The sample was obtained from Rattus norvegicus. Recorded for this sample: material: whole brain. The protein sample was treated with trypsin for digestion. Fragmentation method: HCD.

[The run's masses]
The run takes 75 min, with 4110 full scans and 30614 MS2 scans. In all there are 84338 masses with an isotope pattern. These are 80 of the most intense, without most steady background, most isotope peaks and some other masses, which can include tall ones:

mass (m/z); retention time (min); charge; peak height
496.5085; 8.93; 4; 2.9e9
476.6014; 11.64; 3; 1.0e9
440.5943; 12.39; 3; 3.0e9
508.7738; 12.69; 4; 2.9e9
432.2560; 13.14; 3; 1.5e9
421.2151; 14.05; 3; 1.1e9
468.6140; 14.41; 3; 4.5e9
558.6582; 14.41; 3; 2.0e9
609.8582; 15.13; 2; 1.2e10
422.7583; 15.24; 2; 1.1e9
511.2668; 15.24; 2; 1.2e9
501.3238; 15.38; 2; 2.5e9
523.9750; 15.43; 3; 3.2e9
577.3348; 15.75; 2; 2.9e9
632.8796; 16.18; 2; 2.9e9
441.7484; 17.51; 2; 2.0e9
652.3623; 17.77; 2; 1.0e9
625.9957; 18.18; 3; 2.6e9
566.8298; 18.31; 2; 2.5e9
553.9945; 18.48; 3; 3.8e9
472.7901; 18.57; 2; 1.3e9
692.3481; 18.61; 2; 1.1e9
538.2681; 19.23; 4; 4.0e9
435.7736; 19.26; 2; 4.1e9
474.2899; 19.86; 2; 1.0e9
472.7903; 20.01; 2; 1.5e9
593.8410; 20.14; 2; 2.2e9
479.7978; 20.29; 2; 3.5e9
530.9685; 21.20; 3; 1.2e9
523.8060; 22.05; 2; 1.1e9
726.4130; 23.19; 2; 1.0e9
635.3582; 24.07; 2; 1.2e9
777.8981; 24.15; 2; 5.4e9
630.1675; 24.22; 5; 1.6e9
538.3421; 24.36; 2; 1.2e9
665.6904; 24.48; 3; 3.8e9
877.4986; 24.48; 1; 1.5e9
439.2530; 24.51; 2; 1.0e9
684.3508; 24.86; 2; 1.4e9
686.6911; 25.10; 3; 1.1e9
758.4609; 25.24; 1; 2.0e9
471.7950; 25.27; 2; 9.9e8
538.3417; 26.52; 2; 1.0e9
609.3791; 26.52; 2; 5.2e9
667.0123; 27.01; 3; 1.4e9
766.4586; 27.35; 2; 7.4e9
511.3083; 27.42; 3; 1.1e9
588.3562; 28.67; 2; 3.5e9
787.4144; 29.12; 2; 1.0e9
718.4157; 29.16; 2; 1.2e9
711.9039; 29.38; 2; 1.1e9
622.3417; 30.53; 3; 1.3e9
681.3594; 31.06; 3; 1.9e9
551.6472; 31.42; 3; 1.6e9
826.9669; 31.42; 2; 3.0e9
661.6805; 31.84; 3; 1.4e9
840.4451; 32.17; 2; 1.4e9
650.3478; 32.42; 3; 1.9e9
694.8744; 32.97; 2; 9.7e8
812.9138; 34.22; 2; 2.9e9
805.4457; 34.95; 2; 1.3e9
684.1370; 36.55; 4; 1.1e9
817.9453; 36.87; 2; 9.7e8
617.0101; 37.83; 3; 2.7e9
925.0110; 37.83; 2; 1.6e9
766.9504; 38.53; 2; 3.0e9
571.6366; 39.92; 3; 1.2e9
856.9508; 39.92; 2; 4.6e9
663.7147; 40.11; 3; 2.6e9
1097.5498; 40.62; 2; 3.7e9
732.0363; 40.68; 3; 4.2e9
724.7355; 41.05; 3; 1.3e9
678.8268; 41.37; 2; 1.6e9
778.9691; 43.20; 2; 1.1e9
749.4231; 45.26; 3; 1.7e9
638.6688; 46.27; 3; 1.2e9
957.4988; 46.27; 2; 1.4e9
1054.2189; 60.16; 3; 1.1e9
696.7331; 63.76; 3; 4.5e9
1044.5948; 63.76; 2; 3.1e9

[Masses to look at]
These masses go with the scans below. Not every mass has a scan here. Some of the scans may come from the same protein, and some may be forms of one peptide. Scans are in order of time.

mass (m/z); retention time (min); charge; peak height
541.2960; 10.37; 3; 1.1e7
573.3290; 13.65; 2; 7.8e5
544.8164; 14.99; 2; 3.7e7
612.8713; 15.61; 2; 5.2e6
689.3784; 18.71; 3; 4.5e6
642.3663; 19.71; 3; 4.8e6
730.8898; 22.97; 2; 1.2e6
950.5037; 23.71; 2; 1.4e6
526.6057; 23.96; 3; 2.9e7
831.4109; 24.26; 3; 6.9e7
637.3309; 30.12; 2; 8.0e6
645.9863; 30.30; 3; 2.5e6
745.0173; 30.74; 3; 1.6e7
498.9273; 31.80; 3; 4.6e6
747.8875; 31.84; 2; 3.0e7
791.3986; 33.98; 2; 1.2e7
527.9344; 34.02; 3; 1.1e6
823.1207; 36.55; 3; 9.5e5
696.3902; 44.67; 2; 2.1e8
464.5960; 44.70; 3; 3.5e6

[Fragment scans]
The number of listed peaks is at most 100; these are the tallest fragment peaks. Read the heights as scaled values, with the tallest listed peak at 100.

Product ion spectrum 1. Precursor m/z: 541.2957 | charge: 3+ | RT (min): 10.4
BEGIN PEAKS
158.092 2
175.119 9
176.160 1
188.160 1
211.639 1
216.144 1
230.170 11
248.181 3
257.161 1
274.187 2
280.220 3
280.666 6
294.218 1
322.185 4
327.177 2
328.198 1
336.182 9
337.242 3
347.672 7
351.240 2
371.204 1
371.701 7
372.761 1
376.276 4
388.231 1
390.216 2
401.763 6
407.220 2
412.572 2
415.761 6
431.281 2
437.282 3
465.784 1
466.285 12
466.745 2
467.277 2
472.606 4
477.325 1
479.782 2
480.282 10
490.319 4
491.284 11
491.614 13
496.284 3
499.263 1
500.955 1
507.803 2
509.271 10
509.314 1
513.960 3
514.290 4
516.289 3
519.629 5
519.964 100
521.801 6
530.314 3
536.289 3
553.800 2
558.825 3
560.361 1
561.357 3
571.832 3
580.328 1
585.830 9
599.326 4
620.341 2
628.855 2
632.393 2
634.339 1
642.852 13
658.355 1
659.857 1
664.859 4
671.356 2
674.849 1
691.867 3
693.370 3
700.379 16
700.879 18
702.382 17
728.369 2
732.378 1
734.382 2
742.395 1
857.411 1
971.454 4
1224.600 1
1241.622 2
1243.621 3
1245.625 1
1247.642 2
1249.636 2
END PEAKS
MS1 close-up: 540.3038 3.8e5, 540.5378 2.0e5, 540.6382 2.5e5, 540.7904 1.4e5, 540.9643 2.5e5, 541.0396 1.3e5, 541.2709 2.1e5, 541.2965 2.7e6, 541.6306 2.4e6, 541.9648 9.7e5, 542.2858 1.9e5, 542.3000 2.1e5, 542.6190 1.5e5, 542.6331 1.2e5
Shortlist:
  (tmt)-K(tmt)NEEM(ox)QNVR (strong)
Protein: RB1-inducible coiled-coil protein 1 (Rb1cc1, D3ZHK4)
Peak labels: {"519.964": "parent-CH4SO³⁺", "230.170": "intact tag", "480.282": "b4²⁺", "175.119": "y1", "415.761": "b3²⁺", "599.326": "y5-CH4SO", "971.454": "y8-CH4SO", "516.289": "y4", "728.369": "y6-CH4SO", "553.800": "b5²⁺", "351.240": "b2²⁺", "274.187": "y2", "158.092": "y1-NH3", "674.849": "b7²⁺", "499.263": "y4-NH3", "371.204": "y3-NH3", "257.161": "y2-NH3", "294.218": "b1²⁺", "388.231": "y3", "857.411": "y7-CH4SO"}

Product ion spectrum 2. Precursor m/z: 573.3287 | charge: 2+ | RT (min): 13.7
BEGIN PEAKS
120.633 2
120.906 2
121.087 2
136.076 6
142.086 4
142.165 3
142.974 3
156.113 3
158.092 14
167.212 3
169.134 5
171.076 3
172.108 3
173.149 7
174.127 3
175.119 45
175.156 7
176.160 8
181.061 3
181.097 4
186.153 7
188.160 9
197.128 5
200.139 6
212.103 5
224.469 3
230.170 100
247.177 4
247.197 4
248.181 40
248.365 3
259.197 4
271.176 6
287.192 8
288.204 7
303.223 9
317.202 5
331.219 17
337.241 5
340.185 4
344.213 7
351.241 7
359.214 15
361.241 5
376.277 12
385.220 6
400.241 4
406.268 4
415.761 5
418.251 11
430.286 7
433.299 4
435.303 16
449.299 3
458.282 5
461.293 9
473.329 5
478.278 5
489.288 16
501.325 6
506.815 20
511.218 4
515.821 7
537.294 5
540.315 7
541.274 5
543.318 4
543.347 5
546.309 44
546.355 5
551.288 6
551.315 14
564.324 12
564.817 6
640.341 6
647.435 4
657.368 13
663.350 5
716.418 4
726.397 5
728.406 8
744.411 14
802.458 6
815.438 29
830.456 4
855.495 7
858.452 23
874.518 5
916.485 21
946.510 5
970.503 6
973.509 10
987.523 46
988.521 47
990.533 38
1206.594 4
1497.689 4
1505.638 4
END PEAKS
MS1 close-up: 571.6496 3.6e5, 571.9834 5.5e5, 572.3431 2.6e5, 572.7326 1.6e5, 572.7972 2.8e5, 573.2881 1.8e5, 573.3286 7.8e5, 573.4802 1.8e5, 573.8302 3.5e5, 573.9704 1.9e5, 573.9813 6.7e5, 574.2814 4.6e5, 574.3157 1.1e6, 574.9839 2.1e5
Shortlist:
  (tmt)-TSAGPTNLR (very strong)
Protein: Suppressor of cytokine signaling 2 (Socs2, O88582)
Peak labels: {"230.170": "intact tag", "175.119": "y1", "546.309": "b4", "815.438": "y8", "858.452": "b7", "331.219": "b1", "489.288": "b3", "158.092": "y1-NH3", "744.411": "b6", "657.368": "y6", "564.324": "parent-H2O²⁺", "418.251": "b2", "303.223": "a1", "461.293": "a3", "728.406": "y7", "288.204": "y2", "385.220": "y3-NH3", "271.176": "y2-NH3", "640.341": "y6-NH3", "564.817": "parent-NH3²⁺", "726.397": "b6-H2O", "716.418": "a6", "400.241": "b2-H2O", "830.456": "a7"}

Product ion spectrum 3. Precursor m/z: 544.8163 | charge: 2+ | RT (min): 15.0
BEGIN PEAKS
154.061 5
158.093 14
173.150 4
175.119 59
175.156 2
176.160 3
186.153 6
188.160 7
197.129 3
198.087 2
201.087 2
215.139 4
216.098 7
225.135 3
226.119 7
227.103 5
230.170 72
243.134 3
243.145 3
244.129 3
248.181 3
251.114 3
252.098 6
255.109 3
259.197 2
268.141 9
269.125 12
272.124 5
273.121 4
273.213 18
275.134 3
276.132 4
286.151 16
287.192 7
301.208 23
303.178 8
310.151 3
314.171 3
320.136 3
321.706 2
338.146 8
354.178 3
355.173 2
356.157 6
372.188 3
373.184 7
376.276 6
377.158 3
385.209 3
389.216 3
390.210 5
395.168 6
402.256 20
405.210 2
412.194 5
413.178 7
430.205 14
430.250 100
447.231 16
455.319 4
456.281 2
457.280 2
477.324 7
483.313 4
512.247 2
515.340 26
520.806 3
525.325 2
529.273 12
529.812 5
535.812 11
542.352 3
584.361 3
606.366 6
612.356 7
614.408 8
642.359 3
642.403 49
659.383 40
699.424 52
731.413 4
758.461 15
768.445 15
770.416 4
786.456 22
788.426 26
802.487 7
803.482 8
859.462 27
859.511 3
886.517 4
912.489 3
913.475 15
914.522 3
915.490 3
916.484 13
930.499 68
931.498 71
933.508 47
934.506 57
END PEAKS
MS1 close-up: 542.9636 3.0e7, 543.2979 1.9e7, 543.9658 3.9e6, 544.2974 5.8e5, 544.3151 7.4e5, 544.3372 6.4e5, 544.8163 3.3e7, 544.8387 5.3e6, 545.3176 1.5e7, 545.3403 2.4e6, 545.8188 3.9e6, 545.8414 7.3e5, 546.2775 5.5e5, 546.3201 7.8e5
Shortlist:
  (tmt)-AEIVGSQR (very strong)
Protein: Threonine synthase-like 1 (Thnsl1, E9PTK4)
Peak labels: {"430.250": "b2", "230.170": "intact tag", "175.119": "y1", "699.424": "b5", "642.403": "b4", "659.383": "y6", "515.340": "a3", "788.426": "y7", "301.208": "b1", "786.456": "b6", "402.256": "a2", "273.213": "a1", "447.231": "y4", "286.151": "y2-NH3", "758.461": "a6", "768.445": "b6-H2O", "158.093": "y1-NH3", "430.205": "y4-NH3", "529.273": "y5-NH3", "535.812": "parent-H2O²⁺", "614.408": "a4", "303.178": "y2", "226.119": "internal VGS-H2O", "373.184": "y3-NH3", "216.098": "internal SQ", "390.210": "y3", "215.139": "internal EI-CO", "273.121": "internal GSQ", "886.517": "a7", "770.416": "y7-H2O", "244.129": "internal VGS", "642.359": "y6-NH3", "255.109": "internal GSQ-H2O", "243.134": "internal EI", "914.522": "b7", "372.188": "internal VGSQ", "525.325": "b3-H2O", "198.087": "internal SQ-H2O"}

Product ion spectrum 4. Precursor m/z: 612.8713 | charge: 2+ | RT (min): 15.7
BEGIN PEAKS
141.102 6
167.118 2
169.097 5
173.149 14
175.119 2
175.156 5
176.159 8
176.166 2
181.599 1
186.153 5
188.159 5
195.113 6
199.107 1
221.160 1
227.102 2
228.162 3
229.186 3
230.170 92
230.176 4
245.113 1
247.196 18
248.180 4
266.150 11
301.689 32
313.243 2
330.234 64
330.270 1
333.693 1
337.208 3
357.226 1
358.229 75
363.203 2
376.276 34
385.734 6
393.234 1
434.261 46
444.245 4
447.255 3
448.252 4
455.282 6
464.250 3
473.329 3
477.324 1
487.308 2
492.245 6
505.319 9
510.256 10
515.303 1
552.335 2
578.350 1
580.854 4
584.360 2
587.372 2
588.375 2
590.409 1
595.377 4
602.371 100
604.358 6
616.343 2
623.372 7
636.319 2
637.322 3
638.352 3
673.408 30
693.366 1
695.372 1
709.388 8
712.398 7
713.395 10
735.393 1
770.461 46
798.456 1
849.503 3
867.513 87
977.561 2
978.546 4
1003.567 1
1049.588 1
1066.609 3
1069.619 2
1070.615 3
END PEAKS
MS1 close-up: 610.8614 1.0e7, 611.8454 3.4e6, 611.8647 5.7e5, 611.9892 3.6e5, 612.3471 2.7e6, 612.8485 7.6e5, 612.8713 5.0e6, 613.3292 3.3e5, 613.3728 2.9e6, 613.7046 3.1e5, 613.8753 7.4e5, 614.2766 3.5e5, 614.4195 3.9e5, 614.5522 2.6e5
Shortlist:
  (tmt)-QPPAPEK(tmt) (very strong)
Protein: Rho GTPase activating protein 32 (Arhgap32, A0ABK0LN08)
Peak labels: {"602.371": "y3", "230.170": "intact tag", "867.513": "y6", "358.229": "b1", "330.234": "a1", "434.261": "y6²⁺", "770.461": "y5", "376.276": "y1", "673.408": "y4", "266.150": "internal PPA", "505.319": "y2", "623.372": "b4", "455.282": "b2", "492.245": "internal PPAPE", "604.358": "parent-NH3²⁺", "385.734": "y5²⁺", "141.102": "internal PA-CO", "195.113": "internal PP", "169.097": "internal PA", "595.377": "a4", "849.503": "y6-H2O", "337.208": "y4²⁺", "584.360": "y3-H2O", "167.118": "internal PP-CO", "227.102": "internal PE", "363.203": "internal PPAP", "552.335": "b3", "487.308": "y2-H2O", "199.107": "internal PE-CO"}

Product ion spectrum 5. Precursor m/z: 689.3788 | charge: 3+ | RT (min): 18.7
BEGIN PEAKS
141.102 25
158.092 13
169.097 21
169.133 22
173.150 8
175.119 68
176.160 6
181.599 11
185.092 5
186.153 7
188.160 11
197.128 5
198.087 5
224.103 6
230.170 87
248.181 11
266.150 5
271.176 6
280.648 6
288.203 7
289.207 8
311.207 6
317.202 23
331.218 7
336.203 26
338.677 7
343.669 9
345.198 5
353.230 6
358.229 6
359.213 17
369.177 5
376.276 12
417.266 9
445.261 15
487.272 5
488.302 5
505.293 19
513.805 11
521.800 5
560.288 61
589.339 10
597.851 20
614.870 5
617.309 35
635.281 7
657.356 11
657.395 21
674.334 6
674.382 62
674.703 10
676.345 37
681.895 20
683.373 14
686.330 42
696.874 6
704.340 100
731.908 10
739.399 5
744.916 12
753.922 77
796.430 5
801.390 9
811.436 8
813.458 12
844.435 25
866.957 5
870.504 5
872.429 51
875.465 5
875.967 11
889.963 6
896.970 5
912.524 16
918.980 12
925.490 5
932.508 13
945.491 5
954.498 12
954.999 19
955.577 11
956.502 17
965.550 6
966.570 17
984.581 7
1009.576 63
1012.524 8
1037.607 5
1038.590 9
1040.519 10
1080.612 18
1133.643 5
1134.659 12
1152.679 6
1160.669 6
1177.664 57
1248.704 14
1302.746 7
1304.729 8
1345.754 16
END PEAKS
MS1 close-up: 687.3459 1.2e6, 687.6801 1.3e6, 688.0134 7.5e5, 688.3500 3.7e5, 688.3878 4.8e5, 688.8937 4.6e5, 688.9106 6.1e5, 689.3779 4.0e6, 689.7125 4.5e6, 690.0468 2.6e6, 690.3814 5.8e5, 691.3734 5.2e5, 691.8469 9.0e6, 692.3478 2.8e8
Shortlist:
  (tmt)-SQDGSPAPAPVRPSTTLR (very strong)
Protein: Cullin-9 (Cul9, A0A0G2K652)
Peak labels: {"704.340": "b5", "230.170": "intact tag", "753.922": "y15²⁺", "175.119": "y1", "1009.576": "y9-NH3", "674.382": "y6", "560.288": "b3", "1177.664": "y11-NH3", "872.429": "b7", "686.330": "b5-H2O", "676.345": "a5", "617.309": "b4", "141.102": "internal PA-CO", "844.435": "a7", "317.202": "b1", "169.133": "internal PV-CO", "169.097": "internal PA", "681.895": "y13²⁺", "597.851": "y11²⁺", "505.293": "y9-NH3²⁺", "1080.612": "y10-NH3", "1345.754": "y13-NH3", "912.524": "y8-NH3", "445.261": "b2", "1248.704": "y12-NH3", "683.373": "parent-H2O³⁺", "158.092": "y1-NH3", "813.458": "y7-NH3", "744.916": "y15-H2O²⁺", "513.805": "y9²⁺", "657.356": "y6-NH3", "589.339": "y11-NH3²⁺", "1040.519": "b9", "801.390": "b6", "417.266": "a2", "1012.524": "a9", "289.207": "a1", "811.436": "y16²⁺", "288.203": "y2", "696.874": "b12²⁺", "889.963": "b16²⁺", "353.230": "internal PVR", "271.176": "y2-NH3", "866.957": "y17-NH3²⁺", "875.465": "y17²⁺", "197.128": "internal PV", "266.150": "internal PAP", "185.092": "internal SP"}

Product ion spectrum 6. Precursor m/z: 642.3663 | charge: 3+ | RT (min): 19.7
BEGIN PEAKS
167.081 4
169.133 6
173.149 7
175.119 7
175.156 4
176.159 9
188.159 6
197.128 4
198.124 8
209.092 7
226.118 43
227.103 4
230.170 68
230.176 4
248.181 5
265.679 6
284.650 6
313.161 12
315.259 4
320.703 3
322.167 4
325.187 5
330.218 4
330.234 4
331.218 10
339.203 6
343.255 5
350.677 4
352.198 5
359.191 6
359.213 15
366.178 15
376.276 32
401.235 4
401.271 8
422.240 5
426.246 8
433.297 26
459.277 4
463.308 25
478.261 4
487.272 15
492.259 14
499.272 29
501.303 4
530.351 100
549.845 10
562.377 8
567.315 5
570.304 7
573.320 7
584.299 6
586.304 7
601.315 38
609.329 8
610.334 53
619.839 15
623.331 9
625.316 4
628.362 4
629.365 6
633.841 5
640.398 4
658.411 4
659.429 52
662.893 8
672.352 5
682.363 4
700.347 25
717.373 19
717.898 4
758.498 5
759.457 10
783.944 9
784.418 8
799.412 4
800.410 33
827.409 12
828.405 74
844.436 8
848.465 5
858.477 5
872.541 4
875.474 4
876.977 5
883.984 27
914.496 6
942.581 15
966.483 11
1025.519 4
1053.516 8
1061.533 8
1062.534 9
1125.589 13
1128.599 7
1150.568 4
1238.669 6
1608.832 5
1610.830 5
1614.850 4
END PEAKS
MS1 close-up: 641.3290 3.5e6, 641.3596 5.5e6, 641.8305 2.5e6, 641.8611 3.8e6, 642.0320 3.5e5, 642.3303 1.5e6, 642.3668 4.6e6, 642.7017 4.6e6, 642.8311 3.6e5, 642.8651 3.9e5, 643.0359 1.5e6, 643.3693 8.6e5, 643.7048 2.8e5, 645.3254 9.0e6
Shortlist:
  (tmt)-EQNPERPSVPVSK(tmt) (very strong)
Protein: RNA polymerase II-associated protein 1 (Rpap1, Q3T1I9)
Peak labels: {"230.170": "intact tag", "659.429": "y4", "601.315": "b3", "376.276": "y1", "463.308": "y2", "359.213": "b1", "942.581": "y7", "487.272": "b2", "492.259": "b6²⁺", "827.409": "b5", "966.483": "b6-NH3", "549.845": "y8²⁺", "331.218": "a1", "783.944": "y12²⁺", "562.377": "y3", "662.893": "y10²⁺", "573.320": "a3", "584.299": "b8²⁺", "758.498": "y5", "567.315": "internal PSVPVS", "633.841": "b9²⁺", "1150.568": "b8-NH3", "799.412": "a5", "682.363": "b10²⁺", "330.218": "y4²⁺", "459.277": "a2"}

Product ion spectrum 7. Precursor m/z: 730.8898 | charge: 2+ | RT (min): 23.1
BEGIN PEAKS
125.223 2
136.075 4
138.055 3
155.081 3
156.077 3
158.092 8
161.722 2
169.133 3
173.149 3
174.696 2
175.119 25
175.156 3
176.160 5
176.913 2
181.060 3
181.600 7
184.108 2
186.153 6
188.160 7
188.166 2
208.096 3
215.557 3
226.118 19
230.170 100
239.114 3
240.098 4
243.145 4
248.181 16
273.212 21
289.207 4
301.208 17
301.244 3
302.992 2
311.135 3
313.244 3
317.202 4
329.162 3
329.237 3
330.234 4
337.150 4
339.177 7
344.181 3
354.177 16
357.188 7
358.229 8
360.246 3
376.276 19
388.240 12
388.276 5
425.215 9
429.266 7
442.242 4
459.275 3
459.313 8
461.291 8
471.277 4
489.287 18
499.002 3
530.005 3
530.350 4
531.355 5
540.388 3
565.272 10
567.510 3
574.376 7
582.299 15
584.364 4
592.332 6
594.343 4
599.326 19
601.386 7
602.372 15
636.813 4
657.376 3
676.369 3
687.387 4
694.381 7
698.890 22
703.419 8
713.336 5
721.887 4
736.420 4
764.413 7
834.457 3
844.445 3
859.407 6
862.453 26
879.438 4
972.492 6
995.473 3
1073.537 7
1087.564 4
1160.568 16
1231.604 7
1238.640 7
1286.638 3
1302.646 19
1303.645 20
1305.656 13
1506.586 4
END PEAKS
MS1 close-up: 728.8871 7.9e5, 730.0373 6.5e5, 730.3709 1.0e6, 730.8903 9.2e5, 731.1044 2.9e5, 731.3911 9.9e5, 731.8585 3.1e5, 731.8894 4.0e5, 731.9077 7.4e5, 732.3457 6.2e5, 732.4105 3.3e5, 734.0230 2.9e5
Shortlist:
  (tmt)-ASTIEMPQQAR (very strong)
Protein: Phospholamban (Pln, P61016)
Peak labels: {"230.170": "intact tag", "862.453": "b6", "175.119": "y1", "273.212": "a1", "599.326": "y5", "489.287": "b3", "301.208": "b1", "1160.568": "y10", "354.177": "internal PQQ", "582.299": "y5-NH3", "602.372": "b4", "388.240": "b2", "425.215": "internal PQQA", "158.092": "y1-NH3", "461.291": "a3", "1073.537": "y9", "357.188": "y3-NH3", "574.376": "a4", "972.492": "y8", "859.407": "y7", "713.336": "y6-NH3", "1087.564": "b8", "471.277": "b3-H2O", "721.887": "parent-H2O²⁺", "584.364": "b4-H2O", "834.457": "a6", "844.445": "b6-H2O", "360.246": "a2", "344.181": "internal TIE"}

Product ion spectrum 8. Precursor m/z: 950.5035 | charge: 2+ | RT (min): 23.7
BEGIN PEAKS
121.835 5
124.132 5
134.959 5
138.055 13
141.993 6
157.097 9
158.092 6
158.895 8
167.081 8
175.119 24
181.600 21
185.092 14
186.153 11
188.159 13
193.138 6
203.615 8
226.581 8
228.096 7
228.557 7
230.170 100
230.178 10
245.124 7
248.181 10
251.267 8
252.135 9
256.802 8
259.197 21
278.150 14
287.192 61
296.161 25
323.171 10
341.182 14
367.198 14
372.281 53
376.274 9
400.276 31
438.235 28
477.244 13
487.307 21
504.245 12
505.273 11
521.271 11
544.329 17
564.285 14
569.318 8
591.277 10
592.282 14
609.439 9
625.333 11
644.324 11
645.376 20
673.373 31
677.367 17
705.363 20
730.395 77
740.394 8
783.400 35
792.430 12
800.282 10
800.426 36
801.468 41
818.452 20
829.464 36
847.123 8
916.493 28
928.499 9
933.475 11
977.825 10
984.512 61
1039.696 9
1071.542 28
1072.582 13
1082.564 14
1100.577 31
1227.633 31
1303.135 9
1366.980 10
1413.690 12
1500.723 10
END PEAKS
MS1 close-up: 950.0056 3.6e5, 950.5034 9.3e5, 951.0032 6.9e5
Shortlist:
  (tmt)-GISGEGVSPSPPTAATSR (very strong)
Protein: MTCL family member 3 (Mtcl3, A0ABK0L8H3)
Peak labels: {"230.170": "intact tag", "730.395": "b6", "287.192": "b1", "984.512": "y10", "372.281": "a2", "801.468": "a7", "829.464": "b7", "800.426": "y8", "783.400": "y8-NH3", "400.276": "b2", "1100.577": "b10", "1227.633": "y13", "673.373": "b5", "438.235": "internal PPTAA", "916.493": "b8", "1071.542": "y11", "296.161": "internal PPT", "175.119": "y1", "487.307": "b3", "259.197": "a1", "645.376": "a5", "544.329": "b4", "341.182": "internal GVSP", "185.092": "internal SP", "367.198": "internal PPTA", "1082.564": "b10-H2O", "278.150": "internal PPT-H2O", "1072.582": "a10", "1413.690": "y15", "505.273": "y5", "1500.723": "y16", "157.097": "internal GV", "167.081": "internal SP-H2O", "245.124": "y2-NH3", "158.092": "y1-NH3"}

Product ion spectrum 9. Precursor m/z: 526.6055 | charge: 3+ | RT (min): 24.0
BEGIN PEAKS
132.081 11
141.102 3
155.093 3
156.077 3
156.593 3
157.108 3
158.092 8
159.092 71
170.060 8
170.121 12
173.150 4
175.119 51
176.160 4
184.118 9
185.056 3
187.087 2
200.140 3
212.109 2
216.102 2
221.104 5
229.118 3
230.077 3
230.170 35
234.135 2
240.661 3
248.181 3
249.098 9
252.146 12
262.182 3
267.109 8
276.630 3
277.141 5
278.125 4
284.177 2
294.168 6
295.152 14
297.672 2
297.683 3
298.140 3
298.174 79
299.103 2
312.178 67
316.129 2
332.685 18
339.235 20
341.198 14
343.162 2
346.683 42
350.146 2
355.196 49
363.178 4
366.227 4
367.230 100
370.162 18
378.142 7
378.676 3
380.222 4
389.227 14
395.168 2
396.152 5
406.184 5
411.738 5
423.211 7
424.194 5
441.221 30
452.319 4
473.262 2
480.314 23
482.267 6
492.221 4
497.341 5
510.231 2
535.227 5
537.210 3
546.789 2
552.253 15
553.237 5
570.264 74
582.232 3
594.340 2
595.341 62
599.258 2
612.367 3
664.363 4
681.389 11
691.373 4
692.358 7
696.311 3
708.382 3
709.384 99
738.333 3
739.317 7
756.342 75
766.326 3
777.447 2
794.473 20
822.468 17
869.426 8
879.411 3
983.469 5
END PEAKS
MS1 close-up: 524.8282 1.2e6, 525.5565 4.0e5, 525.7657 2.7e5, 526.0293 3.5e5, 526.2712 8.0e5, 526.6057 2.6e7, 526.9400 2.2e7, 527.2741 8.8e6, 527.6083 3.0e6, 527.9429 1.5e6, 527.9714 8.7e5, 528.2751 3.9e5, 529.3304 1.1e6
Shortlist:
  (tmt)-HLDNLWEEHR (very strong)
Protein: E3 ubiquitin-protein ligase RNF14 (Rnf14, A6J3G1)
Peak labels: {"367.230": "b1", "709.384": "b4", "298.174": "b3²⁺", "756.342": "y5", "570.264": "y4", "159.092": "imm W", "312.178": "y2", "595.341": "b3", "175.119": "y1", "355.196": "b4²⁺", "346.683": "b4-NH3²⁺", "230.170": "intact tag", "441.221": "y3", "480.314": "b2", "794.473": "a5", "339.235": "a1", "370.162": "y5-NH3²⁺", "822.468": "b5", "552.253": "y4-H2O", "295.152": "y2-NH3", "681.389": "a4", "249.098": "internal EH-H2O", "184.118": "b1²⁺", "267.109": "internal EH", "158.092": "y1-NH3", "869.426": "y6", "692.358": "b4-NH3", "378.142": "internal EEH-H2O", "423.211": "y3-H2O", "739.317": "y5-NH3", "294.168": "y2-H2O", "396.152": "internal EEH", "424.194": "y3-NH3", "553.237": "y4-NH3", "411.738": "b5²⁺", "983.469": "y7", "452.319": "a2", "691.373": "b4-H2O", "276.630": "y4-H2O²⁺", "230.077": "internal DN", "582.232": "internal WEEH", "240.661": "b2²⁺", "229.118": "internal LD", "156.593": "y2²⁺", "738.333": "y5-H2O", "157.108": "y1-H2O", "378.676": "y5²⁺", "343.162": "internal LDN", "212.109": "y3-H2O²⁺", "316.129": "internal WE"}

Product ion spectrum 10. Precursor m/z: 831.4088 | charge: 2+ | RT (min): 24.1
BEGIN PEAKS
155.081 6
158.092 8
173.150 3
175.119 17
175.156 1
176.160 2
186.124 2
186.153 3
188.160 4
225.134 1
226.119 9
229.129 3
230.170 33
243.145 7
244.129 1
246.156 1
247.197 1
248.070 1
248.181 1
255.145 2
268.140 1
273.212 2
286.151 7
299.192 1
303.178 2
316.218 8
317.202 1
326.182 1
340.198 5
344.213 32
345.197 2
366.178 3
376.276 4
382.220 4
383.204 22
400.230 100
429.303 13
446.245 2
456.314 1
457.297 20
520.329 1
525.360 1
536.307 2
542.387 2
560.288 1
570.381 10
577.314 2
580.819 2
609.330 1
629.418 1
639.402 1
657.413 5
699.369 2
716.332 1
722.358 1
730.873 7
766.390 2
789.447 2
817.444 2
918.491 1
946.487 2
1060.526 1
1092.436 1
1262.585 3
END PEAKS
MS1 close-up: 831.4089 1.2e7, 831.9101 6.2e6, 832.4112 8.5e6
Shortlist:
  (tmt)-NLLSC(cam)ENSDPGAR (very strong)
Protein: Glutamate decarboxylase 1 (Gad1, P18088)
Peak labels: {"400.230": "y4", "230.170": "intact tag", "344.213": "b1", "383.204": "y4-NH3", "457.297": "b2", "175.119": "y1", "429.303": "a2", "570.381": "b3", "226.119": "internal PGA", "316.218": "a1", "158.092": "y1-NH3", "286.151": "y3-NH3", "155.081": "internal PG", "657.413": "b4", "382.220": "y4-H2O", "1262.585": "b9", "229.129": "y2-NH3", "542.387": "a3", "789.447": "a5", "817.444": "b5", "946.487": "b6", "303.178": "y3", "246.156": "y2", "1060.526": "b7", "1092.436": "y10", "716.332": "y7", "629.418": "a4", "639.402": "b4-H2O", "248.070": "internal SC(cam)", "918.491": "a6"}

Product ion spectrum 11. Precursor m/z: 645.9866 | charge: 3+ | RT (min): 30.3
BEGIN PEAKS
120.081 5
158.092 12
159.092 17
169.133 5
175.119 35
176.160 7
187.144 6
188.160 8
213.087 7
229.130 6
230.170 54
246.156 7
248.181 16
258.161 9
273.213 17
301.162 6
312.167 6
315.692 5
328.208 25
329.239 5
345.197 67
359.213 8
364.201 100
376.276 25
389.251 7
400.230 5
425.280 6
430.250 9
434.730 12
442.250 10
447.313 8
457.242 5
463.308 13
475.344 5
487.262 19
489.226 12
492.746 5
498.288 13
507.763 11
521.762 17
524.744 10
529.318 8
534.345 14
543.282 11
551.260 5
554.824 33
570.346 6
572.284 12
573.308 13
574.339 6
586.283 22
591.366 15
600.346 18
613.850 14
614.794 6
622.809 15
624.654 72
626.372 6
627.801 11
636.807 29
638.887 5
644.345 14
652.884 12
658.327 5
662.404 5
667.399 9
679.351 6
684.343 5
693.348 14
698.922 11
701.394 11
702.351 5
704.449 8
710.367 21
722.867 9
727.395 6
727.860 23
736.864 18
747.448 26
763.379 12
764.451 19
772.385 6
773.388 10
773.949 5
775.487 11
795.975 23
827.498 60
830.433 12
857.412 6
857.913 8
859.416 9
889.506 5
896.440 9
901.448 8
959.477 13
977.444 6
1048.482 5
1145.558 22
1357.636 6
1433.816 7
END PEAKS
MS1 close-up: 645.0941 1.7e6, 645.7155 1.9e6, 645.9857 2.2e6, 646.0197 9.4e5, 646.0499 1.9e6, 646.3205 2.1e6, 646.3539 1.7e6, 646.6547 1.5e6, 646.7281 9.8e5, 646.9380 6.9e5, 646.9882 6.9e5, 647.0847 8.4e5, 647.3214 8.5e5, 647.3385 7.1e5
Shortlist:
  (tmt)-ERPDWEETLSAM(ox)AR (very strong)
Protein: Rho GTPase activating protein 32 (Arhgap32, A0ABK0LN08)
Peak labels: {"364.201": "b4²⁺", "624.654": "parent-CH4SO³⁺", "230.170": "intact tag", "175.119": "y1", "636.807": "b8²⁺", "727.860": "b10-H2O²⁺", "1145.558": "y10-CH4SO", "586.283": "b7²⁺", "710.367": "b4-NH3", "487.262": "y5-CH4SO", "736.864": "b10²⁺", "600.346": "y6-CH4SO", "521.762": "b6²⁺", "159.092": "imm W", "693.348": "b9²⁺", "498.288": "b2-NH3", "959.477": "y9-CH4SO", "830.433": "y8-CH4SO", "763.379": "b11-H2O²⁺", "158.092": "y1-NH3", "701.394": "y7-CH4SO", "627.801": "b8-H2O²⁺", "896.440": "b5-NH3", "258.161": "b2²⁺", "359.213": "b1", "246.156": "y2", "772.385": "b11²⁺", "229.130": "y2-NH3", "727.395": "b4", "1357.636": "y12-CH4SO", "684.343": "b9-H2O²⁺", "551.260": "y5", "400.230": "y4-CH4SO", "457.242": "b5²⁺"}

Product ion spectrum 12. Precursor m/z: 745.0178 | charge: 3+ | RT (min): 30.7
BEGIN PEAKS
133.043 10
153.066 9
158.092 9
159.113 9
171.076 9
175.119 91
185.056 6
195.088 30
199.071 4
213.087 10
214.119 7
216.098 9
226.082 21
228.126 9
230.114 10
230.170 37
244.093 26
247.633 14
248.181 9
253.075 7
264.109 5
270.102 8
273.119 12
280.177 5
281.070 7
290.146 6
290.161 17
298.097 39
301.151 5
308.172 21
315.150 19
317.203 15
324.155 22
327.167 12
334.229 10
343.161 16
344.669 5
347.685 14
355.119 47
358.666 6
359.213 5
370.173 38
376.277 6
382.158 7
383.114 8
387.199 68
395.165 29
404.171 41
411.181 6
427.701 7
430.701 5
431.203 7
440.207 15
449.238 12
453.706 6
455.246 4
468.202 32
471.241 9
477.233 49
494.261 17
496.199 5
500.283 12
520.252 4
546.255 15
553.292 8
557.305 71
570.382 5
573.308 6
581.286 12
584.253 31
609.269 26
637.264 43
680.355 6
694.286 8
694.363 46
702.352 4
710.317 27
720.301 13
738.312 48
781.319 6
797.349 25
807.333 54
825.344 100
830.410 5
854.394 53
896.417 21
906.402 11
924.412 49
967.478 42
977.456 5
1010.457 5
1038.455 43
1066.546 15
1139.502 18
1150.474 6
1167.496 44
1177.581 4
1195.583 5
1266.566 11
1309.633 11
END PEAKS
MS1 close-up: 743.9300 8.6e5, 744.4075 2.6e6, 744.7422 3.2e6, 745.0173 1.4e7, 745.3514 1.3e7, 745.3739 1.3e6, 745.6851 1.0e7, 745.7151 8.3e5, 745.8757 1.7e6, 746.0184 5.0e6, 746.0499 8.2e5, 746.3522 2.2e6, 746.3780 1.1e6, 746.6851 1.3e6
Shortlist:
  (tmt)-SC(cam)C(cam)TSVNEVIC(cam)HGIPDR (very strong)
Protein: Methionine aminopeptidase (Metap1, D3ZE72)
Peak labels: {"825.344": "b5", "175.119": "y1", "557.305": "y5", "387.199": "y3", "807.333": "b5-H2O", "854.394": "y7", "477.233": "b2", "924.412": "b6", "738.312": "b4", "355.119": "internal C(cam)HG", "694.363": "y6", "1167.496": "b8", "1038.455": "b7", "637.264": "b3", "967.478": "y8", "298.097": "internal C(cam)H", "370.173": "y3-NH3", "230.170": "intact tag", "468.202": "internal IC(cam)HG", "195.088": "internal HG", "710.317": "a4", "609.269": "a3", "244.093": "internal NE", "797.349": "a5", "226.082": "internal NE-H2O", "308.172": "internal HGI", "896.417": "a6", "1139.502": "a8", "343.161": "internal VNE", "1066.546": "y9", "317.203": "b1", "347.685": "y6²⁺", "720.301": "b4-H2O", "500.283": "y4", "273.119": "y2-NH3", "449.238": "a2", "1266.566": "b9", "906.402": "b6-H2O", "1309.633": "y11", "133.043": "imm C(cam)", "213.087": "internal PD", "216.098": "internal NE-CO", "158.092": "y1-NH3", "270.102": "internal C(cam)H-CO", "427.701": "y7²⁺", "214.119": "internal VN", "1150.474": "b8-NH3", "290.146": "y2", "411.181": "internal IC(cam)H", "301.151": "internal SVN", "1010.457": "a7", "1195.583": "y10", "1177.581": "y10-H2O"}

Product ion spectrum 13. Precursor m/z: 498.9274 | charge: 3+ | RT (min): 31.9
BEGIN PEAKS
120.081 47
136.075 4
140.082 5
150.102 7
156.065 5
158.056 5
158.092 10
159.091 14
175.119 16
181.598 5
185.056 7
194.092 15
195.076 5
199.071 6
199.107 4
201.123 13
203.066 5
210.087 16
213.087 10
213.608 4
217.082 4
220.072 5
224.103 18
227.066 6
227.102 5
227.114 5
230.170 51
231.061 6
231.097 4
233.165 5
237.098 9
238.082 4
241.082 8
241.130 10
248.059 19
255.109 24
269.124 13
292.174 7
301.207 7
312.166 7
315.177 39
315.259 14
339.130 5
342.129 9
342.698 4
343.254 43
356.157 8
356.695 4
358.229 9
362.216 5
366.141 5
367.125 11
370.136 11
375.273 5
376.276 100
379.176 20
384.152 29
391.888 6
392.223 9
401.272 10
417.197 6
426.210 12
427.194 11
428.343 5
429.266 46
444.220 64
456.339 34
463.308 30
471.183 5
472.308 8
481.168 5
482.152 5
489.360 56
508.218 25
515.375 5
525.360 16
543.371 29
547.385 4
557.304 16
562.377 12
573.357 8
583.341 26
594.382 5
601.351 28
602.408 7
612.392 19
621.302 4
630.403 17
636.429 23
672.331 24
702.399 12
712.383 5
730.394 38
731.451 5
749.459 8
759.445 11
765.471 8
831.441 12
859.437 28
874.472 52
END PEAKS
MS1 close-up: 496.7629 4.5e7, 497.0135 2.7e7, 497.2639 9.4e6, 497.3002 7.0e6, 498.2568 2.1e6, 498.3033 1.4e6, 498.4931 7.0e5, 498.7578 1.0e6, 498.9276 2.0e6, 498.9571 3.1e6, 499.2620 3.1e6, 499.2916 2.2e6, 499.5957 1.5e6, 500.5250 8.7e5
Shortlist:
  (tmt)-LLSSEDIEGM(ox)R (very strong)
Protein: Methionine aminopeptidase (Metap1, D3ZE72)
Peak labels: {"444.220": "y4-CH4SO", "874.472": "b6", "230.170": "intact tag", "343.254": "b1", "315.177": "y3-CH4SO", "456.339": "b2", "543.371": "b3", "508.218": "y4", "672.331": "y6-CH4SO", "379.176": "y3", "612.392": "b4-H2O", "630.403": "b4", "175.119": "y1", "525.360": "b3-H2O", "557.304": "y5-CH4SO", "315.259": "a1", "759.445": "b5", "158.092": "y1-NH3", "602.408": "a4", "417.197": "internal LSSE", "428.343": "a2", "731.451": "a5", "515.375": "a3", "621.302": "y5"}

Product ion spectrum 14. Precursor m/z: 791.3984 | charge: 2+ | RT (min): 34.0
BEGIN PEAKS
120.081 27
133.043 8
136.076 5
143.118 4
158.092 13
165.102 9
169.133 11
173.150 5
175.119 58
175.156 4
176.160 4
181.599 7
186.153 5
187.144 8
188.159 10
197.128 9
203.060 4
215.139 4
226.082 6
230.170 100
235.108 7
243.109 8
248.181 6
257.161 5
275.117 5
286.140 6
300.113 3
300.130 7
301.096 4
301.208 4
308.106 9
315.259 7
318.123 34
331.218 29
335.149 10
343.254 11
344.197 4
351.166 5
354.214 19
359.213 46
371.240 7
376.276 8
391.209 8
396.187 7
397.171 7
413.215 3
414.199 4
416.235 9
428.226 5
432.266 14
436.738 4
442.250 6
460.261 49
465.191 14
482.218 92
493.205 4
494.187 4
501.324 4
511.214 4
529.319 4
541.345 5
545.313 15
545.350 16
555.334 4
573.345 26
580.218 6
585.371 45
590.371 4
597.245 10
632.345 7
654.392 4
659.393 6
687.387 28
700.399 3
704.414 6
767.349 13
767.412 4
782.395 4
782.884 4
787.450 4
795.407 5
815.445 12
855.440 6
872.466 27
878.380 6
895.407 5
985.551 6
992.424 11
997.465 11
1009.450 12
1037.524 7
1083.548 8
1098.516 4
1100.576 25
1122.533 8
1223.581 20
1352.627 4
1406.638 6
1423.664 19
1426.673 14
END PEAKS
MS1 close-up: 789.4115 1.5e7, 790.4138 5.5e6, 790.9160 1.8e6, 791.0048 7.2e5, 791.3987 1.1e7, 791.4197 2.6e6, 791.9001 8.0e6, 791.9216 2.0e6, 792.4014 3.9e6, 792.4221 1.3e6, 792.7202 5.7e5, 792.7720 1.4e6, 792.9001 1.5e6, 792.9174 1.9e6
Shortlist:
  (tmt)-ETLNQGLDFC(cam)R (very strong)
Protein: Lanosterol synthase (Lss, P48450)
Peak labels: {"230.170": "intact tag", "482.218": "y3", "175.119": "y1", "460.261": "b2", "359.213": "b1", "318.123": "y2-NH3", "331.218": "a1", "687.387": "b4", "120.081": "imm F", "872.466": "b6", "573.345": "b3", "1100.576": "b8", "1223.581": "y10", "545.350": "a3", "465.191": "y3-NH3", "432.266": "a2", "767.349": "y6", "158.092": "y1-NH3", "815.445": "b5", "1009.450": "y8", "992.424": "y8-NH3", "335.149": "y2", "597.245": "y4", "308.106": "internal FC(cam)", "197.128": "internal TL-H2O", "1083.548": "b8-NH3", "187.144": "internal TL-CO", "1122.533": "y9", "133.043": "imm C(cam)", "243.109": "internal NQ", "300.130": "internal NQG", "659.393": "a4", "286.140": "internal GLD", "580.218": "y4-NH3", "855.440": "b6-NH3", "442.250": "b2-H2O", "985.551": "b7", "878.380": "y7-NH3", "895.407": "y7", "782.884": "parent-NH3²⁺", "787.450": "a5", "414.199": "internal QGLD", "555.334": "b3-H2O", "782.395": "parent-H2O²⁺", "215.139": "internal TL", "413.215": "internal LNQG"}

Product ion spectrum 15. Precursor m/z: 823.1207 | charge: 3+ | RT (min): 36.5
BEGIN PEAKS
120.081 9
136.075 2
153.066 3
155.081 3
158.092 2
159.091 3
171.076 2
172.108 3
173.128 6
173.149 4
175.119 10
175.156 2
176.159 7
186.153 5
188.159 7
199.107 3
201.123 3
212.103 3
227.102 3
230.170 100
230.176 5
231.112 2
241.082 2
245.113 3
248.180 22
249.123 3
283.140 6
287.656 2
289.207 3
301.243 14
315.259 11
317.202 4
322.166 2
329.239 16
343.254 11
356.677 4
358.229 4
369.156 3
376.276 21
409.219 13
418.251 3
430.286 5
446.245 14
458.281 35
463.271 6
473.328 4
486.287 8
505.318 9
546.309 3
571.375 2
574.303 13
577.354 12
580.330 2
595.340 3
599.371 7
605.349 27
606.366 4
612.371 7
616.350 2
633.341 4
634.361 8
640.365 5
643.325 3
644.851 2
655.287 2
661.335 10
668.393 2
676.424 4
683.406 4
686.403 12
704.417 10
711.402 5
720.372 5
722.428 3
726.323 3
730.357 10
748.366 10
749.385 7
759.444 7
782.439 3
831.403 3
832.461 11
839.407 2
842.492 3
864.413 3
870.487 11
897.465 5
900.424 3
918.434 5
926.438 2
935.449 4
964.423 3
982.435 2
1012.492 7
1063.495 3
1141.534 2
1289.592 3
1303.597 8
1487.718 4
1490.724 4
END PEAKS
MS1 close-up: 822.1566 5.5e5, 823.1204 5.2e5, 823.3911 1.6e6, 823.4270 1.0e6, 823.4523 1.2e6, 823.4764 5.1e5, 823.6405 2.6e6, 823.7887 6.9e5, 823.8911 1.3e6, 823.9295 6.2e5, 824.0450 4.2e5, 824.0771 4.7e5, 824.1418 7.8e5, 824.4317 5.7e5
Shortlist:
  (tmt)-QQLSPSPGQEAGILPETEK(tmt) (strong)
Protein: Cytoplasmic polyadenylation element binding protein 4 (Cpeb4, A0A0G2K3Y6)
Peak labels: {"230.170": "intact tag", "376.276": "y1", "686.403": "b4", "870.487": "b6", "832.461": "y5", "505.318": "y2", "486.287": "b2", "599.371": "b3", "606.366": "y3", "358.229": "b1", "842.492": "a6", "571.375": "a3", "668.393": "b4-H2O"}

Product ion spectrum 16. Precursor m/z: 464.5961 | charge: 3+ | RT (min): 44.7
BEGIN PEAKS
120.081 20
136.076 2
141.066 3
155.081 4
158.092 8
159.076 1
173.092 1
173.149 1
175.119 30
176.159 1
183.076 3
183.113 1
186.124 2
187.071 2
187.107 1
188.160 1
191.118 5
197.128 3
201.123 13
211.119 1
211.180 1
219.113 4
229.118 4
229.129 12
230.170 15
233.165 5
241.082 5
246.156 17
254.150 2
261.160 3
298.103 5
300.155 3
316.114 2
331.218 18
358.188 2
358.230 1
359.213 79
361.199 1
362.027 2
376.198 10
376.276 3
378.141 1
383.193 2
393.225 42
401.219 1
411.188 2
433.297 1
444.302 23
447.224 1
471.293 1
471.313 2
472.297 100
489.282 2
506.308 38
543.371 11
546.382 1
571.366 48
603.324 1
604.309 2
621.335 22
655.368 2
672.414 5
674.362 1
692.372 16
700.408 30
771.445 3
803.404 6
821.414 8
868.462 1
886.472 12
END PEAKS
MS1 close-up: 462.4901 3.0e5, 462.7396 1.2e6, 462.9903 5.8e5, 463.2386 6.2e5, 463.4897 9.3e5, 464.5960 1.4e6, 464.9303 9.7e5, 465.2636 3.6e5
Shortlist:
  (tmt)-ELVEADLFAR (very strong)
Protein: E3 ubiquitin-protein ligase RNF14 (Rnf14, A6J3G1)
Peak labels: {"472.297": "b2", "359.213": "b1", "571.366": "b3", "393.225": "y3", "506.308": "y4", "175.119": "y1", "700.408": "b4", "444.302": "a2", "621.335": "y5", "120.081": "imm F", "331.218": "a1", "246.156": "y2", "692.372": "y6", "230.170": "intact tag", "201.123": "internal VE-CO", "229.129": "y2-NH3", "886.472": "b6", "543.371": "a3", "376.198": "y3-NH3", "158.092": "y1-NH3", "821.414": "y7", "803.404": "y7-H2O", "191.118": "internal FA-CO", "233.165": "internal LF-CO", "672.414": "a4", "298.103": "internal EAD-H2O", "229.118": "internal VE", "219.113": "internal FA", "261.160": "internal LF", "300.155": "internal VEA", "771.445": "b5", "316.114": "internal EAD", "489.282": "y4-NH3", "187.071": "internal AD", "604.309": "y5-NH3", "603.324": "y5-H2O", "159.076": "internal AD-CO", "447.224": "internal ADLF", "868.462": "b6-H2O", "674.362": "y6-H2O"}

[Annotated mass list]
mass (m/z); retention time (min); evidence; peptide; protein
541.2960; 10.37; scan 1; (tmt)-K(tmt)NEEM(ox)QNVR; Rb1cc1
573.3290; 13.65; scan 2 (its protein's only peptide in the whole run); (tmt)-TSAGPTNLR; Socs2 (rests on one peptide)
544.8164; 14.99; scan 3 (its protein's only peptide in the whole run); (tmt)-AEIVGSQR; Thnsl1 (rests on one peptide)
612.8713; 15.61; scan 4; (tmt)-QPPAPEK(tmt); Arhgap32
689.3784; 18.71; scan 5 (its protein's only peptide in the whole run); (tmt)-SQDGSPAPAPVRPSTTLR; Cul9 (rests on one peptide)
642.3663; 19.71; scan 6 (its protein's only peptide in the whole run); (tmt)-EQNPERPSVPVSK(tmt); Rpap1 (rests on one peptide)
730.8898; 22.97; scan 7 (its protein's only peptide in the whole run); (tmt)-ASTIEMPQQAR; Pln (rests on one peptide)
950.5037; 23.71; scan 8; (tmt)-GISGEGVSPSPPTAATSR; Mtcl3
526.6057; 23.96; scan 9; (tmt)-HLDNLWEEHR; Rnf14
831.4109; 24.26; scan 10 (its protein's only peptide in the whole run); (tmt)-NLLSC(cam)ENSDPGAR; Gad1 (rests on one peptide)
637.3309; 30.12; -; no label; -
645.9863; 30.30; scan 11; (tmt)-ERPDWEETLSAM(ox)AR; Arhgap32
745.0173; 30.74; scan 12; (tmt)-SC(cam)C(cam)TSVNEVIC(cam)HGIPDR; Metap1
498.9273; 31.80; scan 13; (tmt)-LLSSEDIEGM(ox)R; Metap1
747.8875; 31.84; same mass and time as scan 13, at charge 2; (tmt)-LLSSEDIEGM(ox)R; Metap1
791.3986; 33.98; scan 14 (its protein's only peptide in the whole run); (tmt)-ETLNQGLDFC(cam)R; Lss (rests on one peptide)
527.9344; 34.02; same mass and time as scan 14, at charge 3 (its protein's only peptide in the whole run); (tmt)-ETLNQGLDFC(cam)R; Lss (rests on one peptide)
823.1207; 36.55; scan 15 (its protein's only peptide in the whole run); (tmt)-QQLSPSPGQEAGILPETEK(tmt); Cpeb4 (rests on one peptide)
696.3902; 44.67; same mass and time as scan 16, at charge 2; (tmt)-ELVEADLFAR; Rnf14
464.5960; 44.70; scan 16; (tmt)-ELVEADLFAR; Rnf14

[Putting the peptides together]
- Scans 4 and 11: 2 peptides of Rho GTPase activating protein 32 (Arhgap32, A0ABK0LN08). These scans cover residues 75-88 and 1980-1986 of its 2112 residues.
- Scans 9 and 16: 2 peptides of E3 ubiquitin-protein ligase RNF14 (Rnf14, A6J3G1). These scans cover residues 109-118 and 286-295 of its 479 residues.
- Scans 12 and 13: 2 peptides of Methionine aminopeptidase (Metap1, D3ZE72). These scans cover residues 162-172 and 224-240 of its 418 residues.